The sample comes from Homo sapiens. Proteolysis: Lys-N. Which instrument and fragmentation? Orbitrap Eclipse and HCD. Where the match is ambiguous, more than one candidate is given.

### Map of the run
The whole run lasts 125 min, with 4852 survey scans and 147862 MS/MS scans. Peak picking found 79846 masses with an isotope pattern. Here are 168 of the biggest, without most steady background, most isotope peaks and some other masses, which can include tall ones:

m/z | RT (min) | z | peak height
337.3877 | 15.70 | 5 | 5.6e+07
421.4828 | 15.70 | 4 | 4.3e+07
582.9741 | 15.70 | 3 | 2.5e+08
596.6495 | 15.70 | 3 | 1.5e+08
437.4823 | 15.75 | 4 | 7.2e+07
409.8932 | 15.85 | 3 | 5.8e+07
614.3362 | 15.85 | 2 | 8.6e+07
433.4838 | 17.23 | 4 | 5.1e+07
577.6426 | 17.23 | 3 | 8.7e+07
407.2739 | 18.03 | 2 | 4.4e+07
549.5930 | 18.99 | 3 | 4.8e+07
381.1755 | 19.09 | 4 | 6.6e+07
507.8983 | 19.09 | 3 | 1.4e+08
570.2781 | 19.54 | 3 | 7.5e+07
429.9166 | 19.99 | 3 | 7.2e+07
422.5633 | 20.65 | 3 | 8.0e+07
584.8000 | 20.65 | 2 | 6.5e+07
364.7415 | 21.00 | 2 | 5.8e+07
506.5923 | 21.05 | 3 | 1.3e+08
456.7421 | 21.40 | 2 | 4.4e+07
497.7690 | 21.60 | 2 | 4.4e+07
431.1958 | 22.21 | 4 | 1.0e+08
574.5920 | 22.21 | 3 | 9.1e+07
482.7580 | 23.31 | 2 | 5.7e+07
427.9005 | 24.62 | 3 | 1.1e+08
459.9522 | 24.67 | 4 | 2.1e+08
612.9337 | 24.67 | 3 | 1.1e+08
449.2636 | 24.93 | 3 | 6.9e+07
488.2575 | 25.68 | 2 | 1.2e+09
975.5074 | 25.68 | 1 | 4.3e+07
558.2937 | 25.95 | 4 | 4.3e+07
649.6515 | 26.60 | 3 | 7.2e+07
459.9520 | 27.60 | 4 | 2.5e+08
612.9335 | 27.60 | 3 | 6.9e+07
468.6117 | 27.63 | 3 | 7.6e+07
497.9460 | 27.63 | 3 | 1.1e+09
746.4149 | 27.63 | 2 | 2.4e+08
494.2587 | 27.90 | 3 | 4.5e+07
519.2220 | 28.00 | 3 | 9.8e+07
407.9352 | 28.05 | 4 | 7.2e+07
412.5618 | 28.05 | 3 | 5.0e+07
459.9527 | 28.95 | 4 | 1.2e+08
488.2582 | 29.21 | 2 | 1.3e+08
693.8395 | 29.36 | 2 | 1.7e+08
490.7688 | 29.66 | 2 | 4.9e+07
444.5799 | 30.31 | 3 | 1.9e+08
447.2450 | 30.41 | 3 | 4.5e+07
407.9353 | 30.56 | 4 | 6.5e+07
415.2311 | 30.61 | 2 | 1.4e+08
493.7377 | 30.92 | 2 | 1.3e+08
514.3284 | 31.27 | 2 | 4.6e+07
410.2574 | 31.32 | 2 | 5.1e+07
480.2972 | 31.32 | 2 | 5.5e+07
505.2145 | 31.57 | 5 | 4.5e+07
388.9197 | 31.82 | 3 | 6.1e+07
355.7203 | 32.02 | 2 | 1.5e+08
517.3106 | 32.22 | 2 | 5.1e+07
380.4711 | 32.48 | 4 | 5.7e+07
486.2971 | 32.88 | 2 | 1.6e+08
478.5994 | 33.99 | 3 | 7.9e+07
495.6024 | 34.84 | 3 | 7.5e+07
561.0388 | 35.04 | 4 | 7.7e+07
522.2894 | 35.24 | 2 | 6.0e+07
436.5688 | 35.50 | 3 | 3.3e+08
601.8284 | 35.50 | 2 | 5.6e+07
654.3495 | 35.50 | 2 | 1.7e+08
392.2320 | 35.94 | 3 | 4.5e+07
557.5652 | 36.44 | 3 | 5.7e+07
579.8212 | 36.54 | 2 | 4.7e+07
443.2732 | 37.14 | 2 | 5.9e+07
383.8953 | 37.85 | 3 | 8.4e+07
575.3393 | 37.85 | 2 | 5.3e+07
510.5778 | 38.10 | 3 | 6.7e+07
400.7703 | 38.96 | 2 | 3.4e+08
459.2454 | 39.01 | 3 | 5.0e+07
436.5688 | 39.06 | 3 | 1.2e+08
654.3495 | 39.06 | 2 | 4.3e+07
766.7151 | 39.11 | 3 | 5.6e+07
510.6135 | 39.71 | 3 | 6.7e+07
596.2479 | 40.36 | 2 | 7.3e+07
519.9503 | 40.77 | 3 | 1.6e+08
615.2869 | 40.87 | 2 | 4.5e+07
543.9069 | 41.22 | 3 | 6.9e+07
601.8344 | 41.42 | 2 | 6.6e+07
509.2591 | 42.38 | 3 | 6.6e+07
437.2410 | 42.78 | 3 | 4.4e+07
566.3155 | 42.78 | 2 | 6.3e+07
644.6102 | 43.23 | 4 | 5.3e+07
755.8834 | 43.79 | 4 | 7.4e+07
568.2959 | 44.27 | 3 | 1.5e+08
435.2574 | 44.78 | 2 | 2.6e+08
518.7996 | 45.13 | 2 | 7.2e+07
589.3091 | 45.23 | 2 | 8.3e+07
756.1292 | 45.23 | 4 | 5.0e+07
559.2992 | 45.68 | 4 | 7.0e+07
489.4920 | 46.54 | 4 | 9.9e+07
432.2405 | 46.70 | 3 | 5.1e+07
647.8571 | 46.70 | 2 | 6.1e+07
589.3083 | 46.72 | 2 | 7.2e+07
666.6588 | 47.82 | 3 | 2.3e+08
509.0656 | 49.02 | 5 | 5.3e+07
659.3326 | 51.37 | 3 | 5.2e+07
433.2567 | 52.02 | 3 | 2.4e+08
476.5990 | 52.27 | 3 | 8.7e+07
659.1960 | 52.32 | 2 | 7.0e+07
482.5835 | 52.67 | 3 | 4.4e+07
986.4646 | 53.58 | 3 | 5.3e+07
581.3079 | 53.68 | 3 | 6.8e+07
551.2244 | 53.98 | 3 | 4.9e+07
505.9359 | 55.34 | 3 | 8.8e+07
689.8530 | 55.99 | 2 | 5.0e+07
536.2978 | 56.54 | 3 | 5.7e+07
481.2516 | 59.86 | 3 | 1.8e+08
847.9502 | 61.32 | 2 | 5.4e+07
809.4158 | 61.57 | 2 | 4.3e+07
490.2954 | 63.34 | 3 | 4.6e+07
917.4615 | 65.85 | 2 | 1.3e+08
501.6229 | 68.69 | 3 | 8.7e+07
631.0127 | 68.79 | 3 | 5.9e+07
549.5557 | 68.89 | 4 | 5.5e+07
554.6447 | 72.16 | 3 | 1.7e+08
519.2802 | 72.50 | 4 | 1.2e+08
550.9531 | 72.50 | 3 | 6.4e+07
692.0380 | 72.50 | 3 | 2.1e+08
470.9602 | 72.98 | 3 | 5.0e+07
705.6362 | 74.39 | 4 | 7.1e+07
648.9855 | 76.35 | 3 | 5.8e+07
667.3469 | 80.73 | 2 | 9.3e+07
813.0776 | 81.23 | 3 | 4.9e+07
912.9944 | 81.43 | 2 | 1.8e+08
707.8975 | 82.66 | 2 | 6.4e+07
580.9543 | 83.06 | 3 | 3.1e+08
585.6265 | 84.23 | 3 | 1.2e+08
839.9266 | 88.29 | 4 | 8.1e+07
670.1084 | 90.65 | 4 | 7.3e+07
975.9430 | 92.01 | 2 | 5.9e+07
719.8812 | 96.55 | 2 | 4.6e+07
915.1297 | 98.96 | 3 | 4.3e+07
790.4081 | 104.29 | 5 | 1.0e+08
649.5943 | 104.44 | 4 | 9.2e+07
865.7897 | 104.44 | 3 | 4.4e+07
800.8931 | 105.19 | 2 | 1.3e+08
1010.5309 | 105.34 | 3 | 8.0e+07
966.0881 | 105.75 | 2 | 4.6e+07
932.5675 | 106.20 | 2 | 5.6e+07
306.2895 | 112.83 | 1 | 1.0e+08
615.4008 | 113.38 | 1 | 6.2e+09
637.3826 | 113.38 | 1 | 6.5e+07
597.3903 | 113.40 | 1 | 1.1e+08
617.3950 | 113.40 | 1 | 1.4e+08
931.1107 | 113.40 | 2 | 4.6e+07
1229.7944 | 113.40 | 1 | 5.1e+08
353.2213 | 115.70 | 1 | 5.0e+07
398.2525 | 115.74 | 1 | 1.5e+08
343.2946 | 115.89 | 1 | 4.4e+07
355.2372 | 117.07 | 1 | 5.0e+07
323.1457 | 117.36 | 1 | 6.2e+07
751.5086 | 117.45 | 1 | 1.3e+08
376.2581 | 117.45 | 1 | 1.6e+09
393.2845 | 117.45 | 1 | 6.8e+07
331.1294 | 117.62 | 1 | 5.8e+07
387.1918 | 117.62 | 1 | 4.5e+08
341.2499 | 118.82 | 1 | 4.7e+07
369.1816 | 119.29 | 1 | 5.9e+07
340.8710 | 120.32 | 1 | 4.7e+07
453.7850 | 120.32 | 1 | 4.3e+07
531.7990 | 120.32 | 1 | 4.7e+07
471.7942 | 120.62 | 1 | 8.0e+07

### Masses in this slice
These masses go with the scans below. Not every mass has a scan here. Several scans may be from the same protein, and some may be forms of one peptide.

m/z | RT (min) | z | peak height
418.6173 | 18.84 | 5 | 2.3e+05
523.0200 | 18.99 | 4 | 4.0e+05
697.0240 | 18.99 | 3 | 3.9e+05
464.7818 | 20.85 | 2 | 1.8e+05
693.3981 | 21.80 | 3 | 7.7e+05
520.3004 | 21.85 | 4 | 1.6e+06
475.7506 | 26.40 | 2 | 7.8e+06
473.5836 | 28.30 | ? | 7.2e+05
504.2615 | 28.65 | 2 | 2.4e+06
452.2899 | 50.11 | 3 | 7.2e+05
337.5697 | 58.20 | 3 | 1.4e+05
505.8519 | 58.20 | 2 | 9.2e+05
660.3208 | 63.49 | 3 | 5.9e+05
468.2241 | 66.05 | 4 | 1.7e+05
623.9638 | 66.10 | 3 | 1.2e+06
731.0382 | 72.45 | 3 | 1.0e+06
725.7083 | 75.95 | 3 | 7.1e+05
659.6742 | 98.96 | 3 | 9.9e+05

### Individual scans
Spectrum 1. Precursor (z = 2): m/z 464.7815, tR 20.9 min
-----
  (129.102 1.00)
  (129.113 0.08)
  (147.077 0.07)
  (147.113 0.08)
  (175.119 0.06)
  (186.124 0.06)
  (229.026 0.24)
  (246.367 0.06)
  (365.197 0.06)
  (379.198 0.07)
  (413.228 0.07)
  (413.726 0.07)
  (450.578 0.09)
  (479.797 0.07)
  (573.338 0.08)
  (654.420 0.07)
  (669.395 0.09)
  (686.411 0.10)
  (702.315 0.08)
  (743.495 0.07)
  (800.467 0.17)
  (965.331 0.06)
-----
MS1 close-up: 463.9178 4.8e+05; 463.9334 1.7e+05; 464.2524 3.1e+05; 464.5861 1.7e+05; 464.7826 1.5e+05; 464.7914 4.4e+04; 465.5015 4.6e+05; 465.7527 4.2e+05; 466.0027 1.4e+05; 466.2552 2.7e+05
Hits:
  KNLEVGIR (confidence 0.60)
  KNILDVAR (confidence 0.40)
Ions assigned (best match): 800.467 is y7, 686.411 is y6, 669.395 is y6-NH3, 129.113 is imm. R, 573.338 is y5, 175.119 is y1

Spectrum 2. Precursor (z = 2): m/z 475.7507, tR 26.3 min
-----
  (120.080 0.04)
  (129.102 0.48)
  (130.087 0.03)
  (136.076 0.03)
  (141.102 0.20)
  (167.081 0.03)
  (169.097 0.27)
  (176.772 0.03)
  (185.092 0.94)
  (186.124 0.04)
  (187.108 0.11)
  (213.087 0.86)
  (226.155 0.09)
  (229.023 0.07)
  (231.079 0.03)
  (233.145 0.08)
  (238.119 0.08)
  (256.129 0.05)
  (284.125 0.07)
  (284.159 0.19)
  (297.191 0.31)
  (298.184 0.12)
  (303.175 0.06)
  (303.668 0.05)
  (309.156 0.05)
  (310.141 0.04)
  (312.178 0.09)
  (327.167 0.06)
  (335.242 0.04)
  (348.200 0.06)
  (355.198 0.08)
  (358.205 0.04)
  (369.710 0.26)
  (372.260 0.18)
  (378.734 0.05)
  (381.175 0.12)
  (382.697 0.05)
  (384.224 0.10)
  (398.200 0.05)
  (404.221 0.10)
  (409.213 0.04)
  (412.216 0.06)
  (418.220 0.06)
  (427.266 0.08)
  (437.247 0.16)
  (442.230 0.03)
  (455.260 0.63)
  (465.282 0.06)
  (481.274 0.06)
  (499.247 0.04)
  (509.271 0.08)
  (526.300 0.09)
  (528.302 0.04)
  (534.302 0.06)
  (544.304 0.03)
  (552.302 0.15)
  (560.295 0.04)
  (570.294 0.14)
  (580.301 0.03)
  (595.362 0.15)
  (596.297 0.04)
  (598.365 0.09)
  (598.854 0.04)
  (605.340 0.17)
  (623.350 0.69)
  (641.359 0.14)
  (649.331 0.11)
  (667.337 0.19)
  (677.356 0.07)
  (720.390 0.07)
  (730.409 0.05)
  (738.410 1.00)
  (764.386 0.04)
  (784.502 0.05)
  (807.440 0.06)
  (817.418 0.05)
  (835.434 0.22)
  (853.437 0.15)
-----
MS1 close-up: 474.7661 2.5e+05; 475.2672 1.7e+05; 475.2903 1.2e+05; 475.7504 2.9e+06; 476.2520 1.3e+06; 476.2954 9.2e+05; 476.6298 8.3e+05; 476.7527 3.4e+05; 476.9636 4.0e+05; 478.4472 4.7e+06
Hits:
  PDPAKSAPAP (confidence 0.99)
Ions assigned: 738.410 is y8, 185.092 is a2, 213.087 is b2, 623.350 is y7-H2O, 455.260 is int(PAKSA), 297.191 is int(PAK), 169.097 is y2-H2O, 369.710 is y8^2, 835.434 is b9, 284.159 is y3, 667.337 is b7, 853.437 is y9, 641.359 is y7, 381.175 is b4, 649.331 is b7-H2O, 187.108 is y2, 384.224 is int(PAKS), 312.178 is y7-H2O^2, 238.119 is int(SAP-H2O), 509.271 is b5, 355.198 is y4, 720.390 is y8-H2O, 284.125 is int(DPA), 327.167 is int(SAPA), 481.274 is a5, 412.216 is int(DPAK), 418.220 is b9^2, 817.418 is b9-H2O, 382.697 is b8^2, 256.129 is int(SAP), 764.386 is b8, 310.141 is b3, 358.205 is int(AKSA), 596.297 is b6, 409.213 is b9-H2O^2, 442.230 is y5
Looks chimeric with: KLRSIVSVGDPKK [z=3] - 372.260 is y3, 544.304 is y5, 730.409 is y7, 784.502 is b7

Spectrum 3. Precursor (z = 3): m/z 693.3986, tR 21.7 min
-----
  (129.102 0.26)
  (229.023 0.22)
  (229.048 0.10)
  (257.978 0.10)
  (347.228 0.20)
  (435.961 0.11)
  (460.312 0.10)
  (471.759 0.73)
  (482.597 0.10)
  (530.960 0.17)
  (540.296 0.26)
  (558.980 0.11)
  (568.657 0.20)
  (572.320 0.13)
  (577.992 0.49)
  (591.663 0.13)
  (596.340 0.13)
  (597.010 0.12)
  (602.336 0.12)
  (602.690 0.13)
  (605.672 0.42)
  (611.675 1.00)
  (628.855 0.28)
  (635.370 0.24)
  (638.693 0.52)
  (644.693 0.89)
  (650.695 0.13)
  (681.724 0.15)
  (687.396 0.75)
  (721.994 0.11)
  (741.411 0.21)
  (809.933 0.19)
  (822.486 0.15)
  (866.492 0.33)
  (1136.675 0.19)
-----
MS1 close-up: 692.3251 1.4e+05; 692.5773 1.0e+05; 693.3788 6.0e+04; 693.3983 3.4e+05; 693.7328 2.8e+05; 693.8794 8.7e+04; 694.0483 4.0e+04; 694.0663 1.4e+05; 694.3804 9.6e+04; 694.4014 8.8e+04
Hits:
  KRAVSREDSVKPGAHLTVK (confidence 0.90)
Ions assigned: 687.396 is precursor-H2O^3, 471.759 is b8^2, 628.855 is b11^2, 129.102 is y1-H2O, 741.411 is b14^2, 347.228 is y3, 809.933 is b15^2, 1136.675 is y11, 822.486 is y8, 650.695 is y18^3, 460.312 is y4

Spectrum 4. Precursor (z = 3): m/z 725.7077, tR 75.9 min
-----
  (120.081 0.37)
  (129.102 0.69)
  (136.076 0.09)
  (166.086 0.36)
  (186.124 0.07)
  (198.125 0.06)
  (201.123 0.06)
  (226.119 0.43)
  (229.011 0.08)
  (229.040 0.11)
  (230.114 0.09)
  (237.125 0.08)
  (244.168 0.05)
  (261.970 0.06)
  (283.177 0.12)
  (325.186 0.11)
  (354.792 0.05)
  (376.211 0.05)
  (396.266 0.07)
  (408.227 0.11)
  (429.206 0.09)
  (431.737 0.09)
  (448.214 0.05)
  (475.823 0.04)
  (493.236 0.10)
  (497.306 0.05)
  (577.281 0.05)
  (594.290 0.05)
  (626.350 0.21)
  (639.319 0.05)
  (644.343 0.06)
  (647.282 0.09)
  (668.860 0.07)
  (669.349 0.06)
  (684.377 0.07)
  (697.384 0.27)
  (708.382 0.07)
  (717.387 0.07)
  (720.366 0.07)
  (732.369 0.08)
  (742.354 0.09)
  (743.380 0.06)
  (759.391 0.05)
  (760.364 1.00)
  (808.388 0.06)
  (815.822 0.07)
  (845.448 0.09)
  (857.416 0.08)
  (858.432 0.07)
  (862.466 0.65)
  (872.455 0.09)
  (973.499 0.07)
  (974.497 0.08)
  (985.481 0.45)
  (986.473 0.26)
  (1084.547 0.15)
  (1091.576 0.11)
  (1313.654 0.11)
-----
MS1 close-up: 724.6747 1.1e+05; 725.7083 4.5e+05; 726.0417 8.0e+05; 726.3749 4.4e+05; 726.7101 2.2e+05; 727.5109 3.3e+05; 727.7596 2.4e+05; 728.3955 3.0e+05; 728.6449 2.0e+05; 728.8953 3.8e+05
Hits:
  KMADSGGLPQVTQPGKLTEAF (confidence 0.90)
Ions assigned: 760.364 is b8, 862.466 is y8, 985.481 is b10, 226.119 is int(PQ), 120.081 is imm. F, 166.086 is y1, 626.350 is int(PGKLTE), 1084.547 is b11, 283.177 is int(PGK), 325.186 is int(PQV), 1313.654 is b13, 1091.576 is y10, 493.236 is b10^2, 230.114 is int(TQ), 429.206 is b9^2, 845.448 is y8-NH3, 431.737 is y8^2, 647.282 is b7, 742.354 is b8-H2O, 732.369 is a8, 974.497 is y9-NH3 iso1, 857.416 is b9, 237.125 is y2, 708.382 is y6, 973.499 is y9-NH3, 186.124 is int(GK), 201.123 is int(VT), 198.125 is int(PQ-CO), 497.306 is int(PGKLT)

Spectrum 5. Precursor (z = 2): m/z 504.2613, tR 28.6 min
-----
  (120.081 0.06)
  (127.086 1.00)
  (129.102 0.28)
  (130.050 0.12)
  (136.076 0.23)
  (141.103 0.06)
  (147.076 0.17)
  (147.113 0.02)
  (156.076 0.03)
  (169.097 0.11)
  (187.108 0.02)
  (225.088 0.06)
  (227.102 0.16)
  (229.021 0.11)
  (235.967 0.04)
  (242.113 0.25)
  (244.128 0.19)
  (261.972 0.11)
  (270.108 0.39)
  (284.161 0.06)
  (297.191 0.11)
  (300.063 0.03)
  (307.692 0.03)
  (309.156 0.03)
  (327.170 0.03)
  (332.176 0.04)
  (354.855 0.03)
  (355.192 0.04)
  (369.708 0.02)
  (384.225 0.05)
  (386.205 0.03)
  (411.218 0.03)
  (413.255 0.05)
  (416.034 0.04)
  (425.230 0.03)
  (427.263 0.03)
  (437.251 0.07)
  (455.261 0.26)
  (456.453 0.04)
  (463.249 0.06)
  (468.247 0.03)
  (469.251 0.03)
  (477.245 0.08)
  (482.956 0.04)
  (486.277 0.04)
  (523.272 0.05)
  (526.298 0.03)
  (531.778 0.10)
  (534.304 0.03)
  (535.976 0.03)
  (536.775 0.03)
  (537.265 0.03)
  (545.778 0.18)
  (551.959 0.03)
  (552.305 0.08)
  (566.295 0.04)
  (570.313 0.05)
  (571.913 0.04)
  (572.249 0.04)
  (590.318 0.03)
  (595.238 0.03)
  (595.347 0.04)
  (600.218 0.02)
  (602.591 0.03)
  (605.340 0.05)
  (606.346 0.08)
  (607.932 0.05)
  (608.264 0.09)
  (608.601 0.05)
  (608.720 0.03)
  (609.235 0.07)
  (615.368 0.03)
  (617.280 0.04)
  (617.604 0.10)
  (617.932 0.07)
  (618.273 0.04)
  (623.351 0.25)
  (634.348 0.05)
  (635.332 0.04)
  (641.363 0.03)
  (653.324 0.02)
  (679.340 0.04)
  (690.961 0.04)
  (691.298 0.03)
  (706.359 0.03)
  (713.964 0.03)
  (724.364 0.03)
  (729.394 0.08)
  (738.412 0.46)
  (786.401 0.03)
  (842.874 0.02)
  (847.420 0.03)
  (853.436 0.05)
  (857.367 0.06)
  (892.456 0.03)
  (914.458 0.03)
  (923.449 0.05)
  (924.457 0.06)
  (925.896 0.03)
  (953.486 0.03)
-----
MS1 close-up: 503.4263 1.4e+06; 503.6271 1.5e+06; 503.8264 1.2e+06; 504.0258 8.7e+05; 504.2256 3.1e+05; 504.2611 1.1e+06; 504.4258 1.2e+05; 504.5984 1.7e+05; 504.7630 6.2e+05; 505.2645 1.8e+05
Compared with scan 2, this peptide measures about 57.02 Da heavier. Shared peaks include scan 2's y2, y3, y4, y7, y8, y8^2 and y9. Moved by the same mass, divided by the ion's charge: that scan's b2 to 270.108, b5 to 566.295, b6 to 653.324, b7 to 724.364, b8^2 to 411.218.
Hits:
  (cam)-PDPAKSAPAP (confidence 0.85)
  other (confidence 0.15)
Ions assigned: 127.086 is a1, 738.412 is y8, 270.108 is b2, 455.261 is int(PAKSA), 623.351 is y7-H2O, 242.113 is a2, 169.097 is y2-H2O, 297.191 is int(PAK), 552.305 is y6-H2O, 284.161 is y3, 384.225 is int(PAKS), 853.436 is y9, 355.192 is y4, 566.295 is b5, 892.456 is b9, 724.364 is b7, 706.359 is b7-H2O, 641.363 is y7, 327.170 is b6^2, 411.218 is b8^2, 369.708 is y8^2, 187.108 is y2, 653.324 is b6

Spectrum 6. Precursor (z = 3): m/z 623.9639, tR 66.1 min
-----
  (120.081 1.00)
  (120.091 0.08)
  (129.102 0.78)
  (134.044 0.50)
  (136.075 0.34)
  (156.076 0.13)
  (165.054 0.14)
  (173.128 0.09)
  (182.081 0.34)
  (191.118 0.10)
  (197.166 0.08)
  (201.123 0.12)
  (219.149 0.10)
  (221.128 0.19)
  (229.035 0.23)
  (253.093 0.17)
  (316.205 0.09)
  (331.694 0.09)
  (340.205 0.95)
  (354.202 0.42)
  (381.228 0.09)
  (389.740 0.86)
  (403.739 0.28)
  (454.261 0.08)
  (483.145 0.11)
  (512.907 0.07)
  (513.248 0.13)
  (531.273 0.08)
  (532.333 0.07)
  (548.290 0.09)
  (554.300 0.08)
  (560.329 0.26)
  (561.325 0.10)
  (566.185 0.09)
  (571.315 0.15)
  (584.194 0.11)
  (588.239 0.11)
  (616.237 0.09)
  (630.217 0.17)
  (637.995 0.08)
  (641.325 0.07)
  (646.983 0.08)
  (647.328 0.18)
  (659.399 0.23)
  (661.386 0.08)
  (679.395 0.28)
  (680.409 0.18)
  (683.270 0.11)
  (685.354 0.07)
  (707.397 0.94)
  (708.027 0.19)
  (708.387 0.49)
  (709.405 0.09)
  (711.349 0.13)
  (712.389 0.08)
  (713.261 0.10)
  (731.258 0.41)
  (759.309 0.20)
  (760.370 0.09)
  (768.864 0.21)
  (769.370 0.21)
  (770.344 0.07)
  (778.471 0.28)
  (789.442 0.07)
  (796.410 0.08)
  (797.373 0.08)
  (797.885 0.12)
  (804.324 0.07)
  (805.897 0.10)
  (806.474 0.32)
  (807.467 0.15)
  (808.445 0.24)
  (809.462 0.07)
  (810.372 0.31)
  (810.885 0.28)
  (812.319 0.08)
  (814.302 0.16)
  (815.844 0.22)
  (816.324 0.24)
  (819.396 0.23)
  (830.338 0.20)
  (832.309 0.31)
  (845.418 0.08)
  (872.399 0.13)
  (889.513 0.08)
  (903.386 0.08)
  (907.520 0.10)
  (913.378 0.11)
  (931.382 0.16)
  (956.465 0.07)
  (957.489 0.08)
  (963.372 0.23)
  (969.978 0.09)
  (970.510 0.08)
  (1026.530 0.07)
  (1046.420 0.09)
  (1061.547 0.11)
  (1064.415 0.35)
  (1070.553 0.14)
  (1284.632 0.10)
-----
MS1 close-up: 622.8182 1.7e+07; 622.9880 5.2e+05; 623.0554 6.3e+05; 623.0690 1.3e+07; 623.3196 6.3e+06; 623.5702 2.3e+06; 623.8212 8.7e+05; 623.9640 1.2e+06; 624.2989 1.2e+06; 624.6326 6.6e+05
Hits:
  KRGFAFVTFDDHDTVD (confidence 0.99)
Ions assigned: 120.081 is imm. F, 707.397 is b6, 134.044 is y1, 354.202 is b6^2, 1064.415 is y9, 806.474 is b7, 810.372 is b14-H2O^2, 778.471 is a7, 810.885 is b14-NH3^2, 403.739 is b7^2, 560.329 is b5, 819.396 is b14^2, 963.372 is y8, 769.370 is b13^2 iso1, 768.864 is b13^2, 711.349 is b12^2, 483.145 is int(DDHD), 683.270 is y6-H2O, 907.520 is b8, 1284.632 is b11, 454.261 is b8^2, 889.513 is b8-H2O, 789.442 is b7-NH3, 532.333 is a5

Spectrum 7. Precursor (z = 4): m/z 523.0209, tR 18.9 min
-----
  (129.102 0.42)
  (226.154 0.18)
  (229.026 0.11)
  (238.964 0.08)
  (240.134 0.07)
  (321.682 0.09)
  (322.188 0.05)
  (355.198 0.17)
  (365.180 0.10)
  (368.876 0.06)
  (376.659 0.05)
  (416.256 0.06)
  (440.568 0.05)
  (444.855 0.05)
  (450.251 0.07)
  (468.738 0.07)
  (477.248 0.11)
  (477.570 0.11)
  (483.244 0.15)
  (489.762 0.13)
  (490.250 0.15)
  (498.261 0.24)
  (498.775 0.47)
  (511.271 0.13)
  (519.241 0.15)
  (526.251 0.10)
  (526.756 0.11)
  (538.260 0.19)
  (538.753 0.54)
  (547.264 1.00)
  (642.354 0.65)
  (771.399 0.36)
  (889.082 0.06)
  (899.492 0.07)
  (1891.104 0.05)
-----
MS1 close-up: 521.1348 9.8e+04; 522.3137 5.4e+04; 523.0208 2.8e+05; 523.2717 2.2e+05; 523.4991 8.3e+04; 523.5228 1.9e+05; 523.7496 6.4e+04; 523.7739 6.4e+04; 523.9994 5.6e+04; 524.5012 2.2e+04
Hits:
  RRRGEEGHDPKEPEQLR (confidence 0.90)
Ions assigned: 547.264 is b9^2, 642.354 is y5, 538.753 is b9-NH3^2, 498.775 is y8^2, 771.399 is y6, 538.260 is b9-H2O^2, 226.154 is b3-H2O^2, 355.198 is int(PKE), 483.244 is b12^3, 489.762 is b8^2, 365.180 is b9^3, 321.682 is y5^2, 450.251 is y7^2, 899.492 is y7, 416.256 is y3

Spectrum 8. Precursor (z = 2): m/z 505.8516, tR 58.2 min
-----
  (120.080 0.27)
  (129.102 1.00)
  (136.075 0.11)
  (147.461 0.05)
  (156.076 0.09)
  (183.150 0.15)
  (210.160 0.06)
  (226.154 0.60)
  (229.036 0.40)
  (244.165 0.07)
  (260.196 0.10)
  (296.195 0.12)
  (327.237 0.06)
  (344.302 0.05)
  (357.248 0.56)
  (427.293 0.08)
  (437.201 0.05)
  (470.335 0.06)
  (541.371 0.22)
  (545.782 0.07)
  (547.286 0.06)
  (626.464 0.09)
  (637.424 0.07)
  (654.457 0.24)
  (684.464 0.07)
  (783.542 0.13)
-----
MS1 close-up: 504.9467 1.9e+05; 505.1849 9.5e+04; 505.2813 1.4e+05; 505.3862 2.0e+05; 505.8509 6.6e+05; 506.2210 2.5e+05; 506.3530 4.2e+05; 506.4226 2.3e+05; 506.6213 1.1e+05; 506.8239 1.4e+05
Hits:
  KVVTIIPKI (confidence 0.99)
Ions assigned: 357.248 is y3, 654.457 is b6, 541.371 is b5, 783.542 is y7, 260.196 is y2, 626.464 is a6, 427.293 is int(VTII), 684.464 is y6, 637.424 is b6-NH3, 327.237 is b3, 470.335 is y4, 210.160 is b2-H2O

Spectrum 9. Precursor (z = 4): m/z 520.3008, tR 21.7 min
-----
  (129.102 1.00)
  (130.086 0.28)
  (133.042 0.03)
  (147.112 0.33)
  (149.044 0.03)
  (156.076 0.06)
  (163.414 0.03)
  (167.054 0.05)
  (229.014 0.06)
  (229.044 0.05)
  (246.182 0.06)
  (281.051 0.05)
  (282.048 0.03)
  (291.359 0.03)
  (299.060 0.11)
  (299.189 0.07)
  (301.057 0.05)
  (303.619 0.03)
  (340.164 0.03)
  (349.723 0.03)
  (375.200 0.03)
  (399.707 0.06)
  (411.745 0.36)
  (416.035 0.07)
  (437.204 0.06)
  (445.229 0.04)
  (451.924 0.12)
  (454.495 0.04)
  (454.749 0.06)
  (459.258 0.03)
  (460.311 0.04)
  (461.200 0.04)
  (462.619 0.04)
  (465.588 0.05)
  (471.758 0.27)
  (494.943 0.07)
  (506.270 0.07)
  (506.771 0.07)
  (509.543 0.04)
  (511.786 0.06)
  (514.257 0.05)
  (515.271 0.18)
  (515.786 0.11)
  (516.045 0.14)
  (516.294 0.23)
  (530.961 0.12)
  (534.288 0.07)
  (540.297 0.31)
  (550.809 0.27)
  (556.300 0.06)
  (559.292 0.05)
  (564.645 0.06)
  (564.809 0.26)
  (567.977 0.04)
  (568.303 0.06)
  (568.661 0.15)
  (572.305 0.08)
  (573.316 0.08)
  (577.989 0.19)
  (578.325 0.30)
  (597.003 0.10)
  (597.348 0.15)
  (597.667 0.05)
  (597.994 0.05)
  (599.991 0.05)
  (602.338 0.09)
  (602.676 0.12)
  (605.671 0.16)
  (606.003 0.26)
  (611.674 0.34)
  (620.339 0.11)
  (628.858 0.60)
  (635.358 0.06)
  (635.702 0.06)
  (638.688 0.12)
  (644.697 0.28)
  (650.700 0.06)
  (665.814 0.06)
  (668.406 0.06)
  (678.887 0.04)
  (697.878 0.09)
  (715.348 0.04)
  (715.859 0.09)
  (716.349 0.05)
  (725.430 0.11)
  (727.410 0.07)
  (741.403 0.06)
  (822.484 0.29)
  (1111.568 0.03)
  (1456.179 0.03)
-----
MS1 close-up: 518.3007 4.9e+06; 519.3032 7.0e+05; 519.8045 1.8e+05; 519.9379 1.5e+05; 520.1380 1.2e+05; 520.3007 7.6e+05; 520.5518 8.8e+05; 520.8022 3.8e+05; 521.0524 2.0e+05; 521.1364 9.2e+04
The same neutral mass as scan 3, at another charge and at about the same time. Shared peaks include scan 3's b8^2, b11^2, y4, y8 and y18^3.
Hits:
  KRAVSREDSVKPGAHLTVK (confidence 0.99)
Ions assigned: 129.102 is y1-H2O, 628.858 is b11^2, 411.745 is y8^2, 611.674 is b17^3, 147.112 is y1, 540.297 is b15^3, 578.325 is b16^3 iso1, 822.484 is y8, 130.086 is y1-NH3, 644.697 is b18^3, 471.758 is b8^2, 564.809 is b10^2, 516.294 is precursor-NH3^4 iso1, 577.989 is b16^3, 515.271 is b9^2, 516.045 is precursor-NH3^4, 451.924 is b12^3, 725.430 is y7, 620.339 is b11-NH3^2, 299.189 is y5^2, 506.771 is b9-H2O^2 iso1, 506.270 is b9-H2O^2, 246.182 is y2, 650.700 is y18^3, 556.300 is b10-NH3^2, 668.406 is y6, 460.311 is y4, 349.723 is b6^2

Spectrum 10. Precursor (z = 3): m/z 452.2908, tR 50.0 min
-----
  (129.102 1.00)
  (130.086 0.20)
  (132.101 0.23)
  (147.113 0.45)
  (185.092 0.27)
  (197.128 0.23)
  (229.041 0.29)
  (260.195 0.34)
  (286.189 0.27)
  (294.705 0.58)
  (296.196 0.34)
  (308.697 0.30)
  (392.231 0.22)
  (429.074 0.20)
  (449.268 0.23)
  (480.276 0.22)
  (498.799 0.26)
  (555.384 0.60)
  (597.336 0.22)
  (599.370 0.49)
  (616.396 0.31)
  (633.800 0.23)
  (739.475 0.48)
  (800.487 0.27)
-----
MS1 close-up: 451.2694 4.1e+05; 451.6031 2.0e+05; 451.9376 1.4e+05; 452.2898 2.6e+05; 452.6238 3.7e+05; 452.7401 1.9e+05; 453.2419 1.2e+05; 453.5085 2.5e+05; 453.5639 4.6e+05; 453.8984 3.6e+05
Hits:
  KARFLPSPVVIK (confidence 0.99)
Ions assigned: 129.102 is y1-H2O, 555.384 is y5, 599.370 is b5-NH3, 739.475 is y7, 147.113 is y1, 296.196 is int(PVV), 260.195 is y2, 616.396 is b5, 308.697 is b5^2, 800.487 is b7, 185.092 is int(PS), 498.799 is b9^2, 449.268 is b8^2, 197.128 is int(PV), 392.231 is b7-NH3^2, 130.086 is y1-NH3

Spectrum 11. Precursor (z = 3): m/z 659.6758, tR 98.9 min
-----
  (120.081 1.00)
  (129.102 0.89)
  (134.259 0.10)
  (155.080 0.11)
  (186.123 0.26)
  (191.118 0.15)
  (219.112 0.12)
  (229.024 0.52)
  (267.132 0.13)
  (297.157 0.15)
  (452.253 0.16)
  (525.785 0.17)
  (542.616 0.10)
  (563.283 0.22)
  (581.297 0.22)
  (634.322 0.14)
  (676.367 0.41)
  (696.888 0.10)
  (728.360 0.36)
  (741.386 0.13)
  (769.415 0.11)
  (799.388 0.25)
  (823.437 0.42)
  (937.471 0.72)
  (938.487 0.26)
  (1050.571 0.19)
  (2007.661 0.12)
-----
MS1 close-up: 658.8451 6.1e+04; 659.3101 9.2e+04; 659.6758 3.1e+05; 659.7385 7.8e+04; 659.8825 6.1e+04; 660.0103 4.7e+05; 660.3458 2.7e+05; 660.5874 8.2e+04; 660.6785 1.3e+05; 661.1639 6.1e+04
Hits:
  KFLDTAFNLQAFEGKTF (confidence 0.99)
Ions assigned: 120.081 is imm. F, 937.471 is b8, 823.437 is b7, 676.367 is b6, 728.360 is y6, 186.123 is b3-H2O^2, 799.388 is y7, 563.283 is y5-H2O, 581.297 is y5, 1050.571 is b9, 525.785 is b9^2, 452.253 is y4, 191.118 is int(AF-CO), 267.132 is y2, 219.112 is int(AF)

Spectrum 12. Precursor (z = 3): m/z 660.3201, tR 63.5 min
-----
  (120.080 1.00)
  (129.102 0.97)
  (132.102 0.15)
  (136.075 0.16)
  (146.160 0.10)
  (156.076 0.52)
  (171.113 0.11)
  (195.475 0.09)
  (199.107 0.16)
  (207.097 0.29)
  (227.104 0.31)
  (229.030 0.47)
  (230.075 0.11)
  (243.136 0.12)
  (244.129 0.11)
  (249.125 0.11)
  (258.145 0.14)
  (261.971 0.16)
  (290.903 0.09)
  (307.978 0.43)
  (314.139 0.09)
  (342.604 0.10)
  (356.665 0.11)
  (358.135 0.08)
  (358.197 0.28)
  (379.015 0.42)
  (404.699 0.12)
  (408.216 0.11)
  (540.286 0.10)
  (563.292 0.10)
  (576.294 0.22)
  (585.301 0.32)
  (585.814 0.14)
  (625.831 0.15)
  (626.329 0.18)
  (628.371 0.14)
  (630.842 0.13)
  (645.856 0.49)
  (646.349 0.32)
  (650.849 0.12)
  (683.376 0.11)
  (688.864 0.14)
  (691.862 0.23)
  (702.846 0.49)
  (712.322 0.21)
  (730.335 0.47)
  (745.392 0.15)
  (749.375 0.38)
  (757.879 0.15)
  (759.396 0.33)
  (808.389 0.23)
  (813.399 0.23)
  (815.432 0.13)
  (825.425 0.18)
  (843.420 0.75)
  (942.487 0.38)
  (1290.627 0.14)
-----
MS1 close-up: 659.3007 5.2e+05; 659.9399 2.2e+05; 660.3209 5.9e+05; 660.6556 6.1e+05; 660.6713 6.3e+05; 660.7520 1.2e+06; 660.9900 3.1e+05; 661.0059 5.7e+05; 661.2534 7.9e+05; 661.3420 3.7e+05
Hits:
  KEIENGHIFTVNDQFTS (confidence 0.90)
Ions assigned: 120.080 is imm. F, 749.375 is b13^2, 585.301 is b10^2, 207.097 is y2, 691.862 is b12^2, 808.389 is b7, 813.399 is b14^2, 576.294 is b10-H2O^2, 626.329 is b11-NH3^2, 625.831 is b11-H2O^2, 1290.627 is y11-H2O, 258.145 is b2, 404.699 is b7^2, 358.135 is int(NDQ)

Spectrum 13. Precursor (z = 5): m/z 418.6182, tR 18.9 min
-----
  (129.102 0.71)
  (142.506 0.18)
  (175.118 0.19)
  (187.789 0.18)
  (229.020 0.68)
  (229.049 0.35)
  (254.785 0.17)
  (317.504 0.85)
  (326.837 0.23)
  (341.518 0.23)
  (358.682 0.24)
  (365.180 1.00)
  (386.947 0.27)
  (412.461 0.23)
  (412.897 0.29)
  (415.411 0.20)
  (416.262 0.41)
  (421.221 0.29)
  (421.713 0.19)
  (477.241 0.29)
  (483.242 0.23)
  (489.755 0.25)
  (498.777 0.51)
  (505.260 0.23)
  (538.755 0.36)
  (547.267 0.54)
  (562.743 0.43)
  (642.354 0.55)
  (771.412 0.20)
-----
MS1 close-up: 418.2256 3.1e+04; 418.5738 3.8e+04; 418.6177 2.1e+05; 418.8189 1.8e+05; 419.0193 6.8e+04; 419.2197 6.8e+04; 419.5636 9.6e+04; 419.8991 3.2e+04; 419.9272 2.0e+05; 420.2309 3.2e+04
The same neutral mass as scan 7, in a different charge state and at about the same time. Recurring here: that scan's b8^2, b9^2, b9^3, b12^3, y3, y5, y6 and y8^2.
Hits:
  RRRGEEGHDPKEPEQLR (confidence 0.90)
Ions assigned: 365.180 is b9^3, 642.354 is y5, 547.267 is b9^2, 498.777 is y8^2, 416.262 is y3, 538.755 is b9-NH3^2, 421.221 is b7^2, 489.755 is b8^2, 483.242 is b12^3, 326.837 is b8^3, 771.412 is y6, 175.118 is y1

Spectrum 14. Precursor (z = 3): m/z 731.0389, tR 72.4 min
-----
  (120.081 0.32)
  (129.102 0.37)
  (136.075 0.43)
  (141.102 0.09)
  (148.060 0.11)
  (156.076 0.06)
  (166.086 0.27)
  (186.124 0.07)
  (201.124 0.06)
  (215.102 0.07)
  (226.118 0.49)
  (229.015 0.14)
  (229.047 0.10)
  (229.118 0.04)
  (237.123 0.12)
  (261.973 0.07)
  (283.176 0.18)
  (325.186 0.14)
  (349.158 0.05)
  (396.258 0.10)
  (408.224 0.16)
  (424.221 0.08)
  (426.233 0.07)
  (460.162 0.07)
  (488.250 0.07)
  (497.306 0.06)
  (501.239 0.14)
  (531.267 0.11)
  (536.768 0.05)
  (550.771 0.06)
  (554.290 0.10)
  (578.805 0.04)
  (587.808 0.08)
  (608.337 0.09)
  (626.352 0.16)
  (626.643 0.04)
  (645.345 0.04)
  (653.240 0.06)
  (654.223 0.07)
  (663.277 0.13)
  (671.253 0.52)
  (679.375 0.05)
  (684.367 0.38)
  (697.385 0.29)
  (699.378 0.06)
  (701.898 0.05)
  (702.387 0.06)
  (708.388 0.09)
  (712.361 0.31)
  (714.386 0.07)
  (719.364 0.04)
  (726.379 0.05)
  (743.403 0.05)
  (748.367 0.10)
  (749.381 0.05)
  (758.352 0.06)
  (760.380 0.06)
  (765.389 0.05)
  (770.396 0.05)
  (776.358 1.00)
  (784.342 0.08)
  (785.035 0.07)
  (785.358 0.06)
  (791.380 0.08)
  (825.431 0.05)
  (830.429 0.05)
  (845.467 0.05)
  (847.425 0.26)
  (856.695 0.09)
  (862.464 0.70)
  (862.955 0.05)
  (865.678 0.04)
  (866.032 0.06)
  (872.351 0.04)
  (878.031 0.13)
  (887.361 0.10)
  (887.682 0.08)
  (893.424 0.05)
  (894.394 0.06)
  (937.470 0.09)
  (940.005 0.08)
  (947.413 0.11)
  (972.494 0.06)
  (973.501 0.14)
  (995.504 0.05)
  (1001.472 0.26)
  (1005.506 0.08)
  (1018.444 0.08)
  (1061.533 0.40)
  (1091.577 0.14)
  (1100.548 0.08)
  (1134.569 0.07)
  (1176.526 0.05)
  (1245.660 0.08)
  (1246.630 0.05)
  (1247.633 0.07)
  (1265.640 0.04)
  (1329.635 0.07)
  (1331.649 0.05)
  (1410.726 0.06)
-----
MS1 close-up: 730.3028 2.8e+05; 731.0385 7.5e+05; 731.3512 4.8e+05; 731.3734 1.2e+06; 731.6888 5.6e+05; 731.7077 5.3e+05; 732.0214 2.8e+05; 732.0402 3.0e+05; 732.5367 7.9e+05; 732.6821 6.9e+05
Against scan 4, this peptide measures about 15.99 Da heavier. Recurring here: that scan's y1, y2, y6, y8 and y10. Moved by the same mass, divided by the ion's charge: that scan's b7 to 663.277, b8 to 776.358, b10 to 1001.472, b10^2 to 501.239, b11 to 1100.548.
Hits:
  KM(ox)ADSGGLPQVTQPGKLTEAF (confidence 0.90)
Ions assigned: 776.358 is b8, 862.464 is y8, 120.081 is imm. F, 712.361 is b8-CH4SO, 166.086 is y1, 1001.472 is b10, 283.176 is b3-CH4SO, 626.352 is int(PGKLTE), 973.501 is y9-NH3, 325.186 is int(PQV), 1091.577 is y10, 501.239 is b10^2, 663.277 is b7, 237.123 is y2, 554.290 is int(PQVTQ), 396.258 is int(PGKL), 748.367 is a8, 937.470 is b10-CH4SO, 708.388 is y6, 1100.548 is b11, 1329.635 is b13, 426.233 is int(PQVT), 497.306 is int(PGKLT), 550.771 is b11^2, 758.352 is b8-H2O, 699.378 is y13-H2O^2, 862.955 is b17^2, 1265.640 is b13-CH4SO
Looks chimeric with: KGSSGAPVYVDLAYIPNHC(cam)SG [z=3] - 186.124 is b2, 460.162 is y4, 671.253 is y6, 684.367 is b8, 784.342 is y7, 847.425 is b9, 1018.444 is y9

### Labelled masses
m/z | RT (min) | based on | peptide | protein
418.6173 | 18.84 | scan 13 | RRRGEEGHDPKEPEQLR | HNRNPA3
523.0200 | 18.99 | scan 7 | RRRGEEGHDPKEPEQLR | HNRNPA3
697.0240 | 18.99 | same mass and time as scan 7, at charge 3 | RRRGEEGHDPKEPEQLR | HNRNPA3
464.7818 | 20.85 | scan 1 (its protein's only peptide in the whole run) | KNLEVGIR (uncertain) | C19orf53, if the peptide is right (rests on one peptide)
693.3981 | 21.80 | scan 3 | KRAVSREDSVKPGAHLTVK | HNRNPA3
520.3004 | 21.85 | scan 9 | KRAVSREDSVKPGAHLTVK | HNRNPA3
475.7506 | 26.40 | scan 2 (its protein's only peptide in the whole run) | PDPAKSAPAP | H2BC9 (or a close relative) (rests on one peptide)
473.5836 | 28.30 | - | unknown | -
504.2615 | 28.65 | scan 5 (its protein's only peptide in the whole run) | (cam)-PDPAKSAPAP | H2BC9 (or a close relative) (rests on one peptide)
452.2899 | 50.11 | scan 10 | KARFLPSPVVIK | CUL3
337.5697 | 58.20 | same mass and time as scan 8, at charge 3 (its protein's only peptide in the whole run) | KVVTIIPKI | ARMC10 (rests on one peptide)
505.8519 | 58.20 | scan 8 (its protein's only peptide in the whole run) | KVVTIIPKI | ARMC10 (rests on one peptide)
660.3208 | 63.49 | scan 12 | KEIENGHIFTVNDQFTS | CUL3
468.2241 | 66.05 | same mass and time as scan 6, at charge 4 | KRGFAFVTFDDHDTVD | HNRNPA3
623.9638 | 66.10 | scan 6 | KRGFAFVTFDDHDTVD | HNRNPA3
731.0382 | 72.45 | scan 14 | KM(ox)ADSGGLPQVTQPGKLTEAF | NDRG4
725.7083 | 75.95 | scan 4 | KMADSGGLPQVTQPGKLTEAF | NDRG4
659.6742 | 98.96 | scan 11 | KFLDTAFNLQAFEGKTF | OGDHL

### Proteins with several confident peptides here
- Scans 3, 6, 7, 9 and 13: 3 peptides of Heterogeneous nuclear ribonucleoprotein A3 (HNRNPA3, P51991). These scans cover residues 19-35, 108-126 and 166-181 of its 378 residues.
- Scans 10 and 12: 2 peptides of Cullin-3 (CUL3, Q13618). These scans cover residues 651-667 and 731-742 of its 768 residues.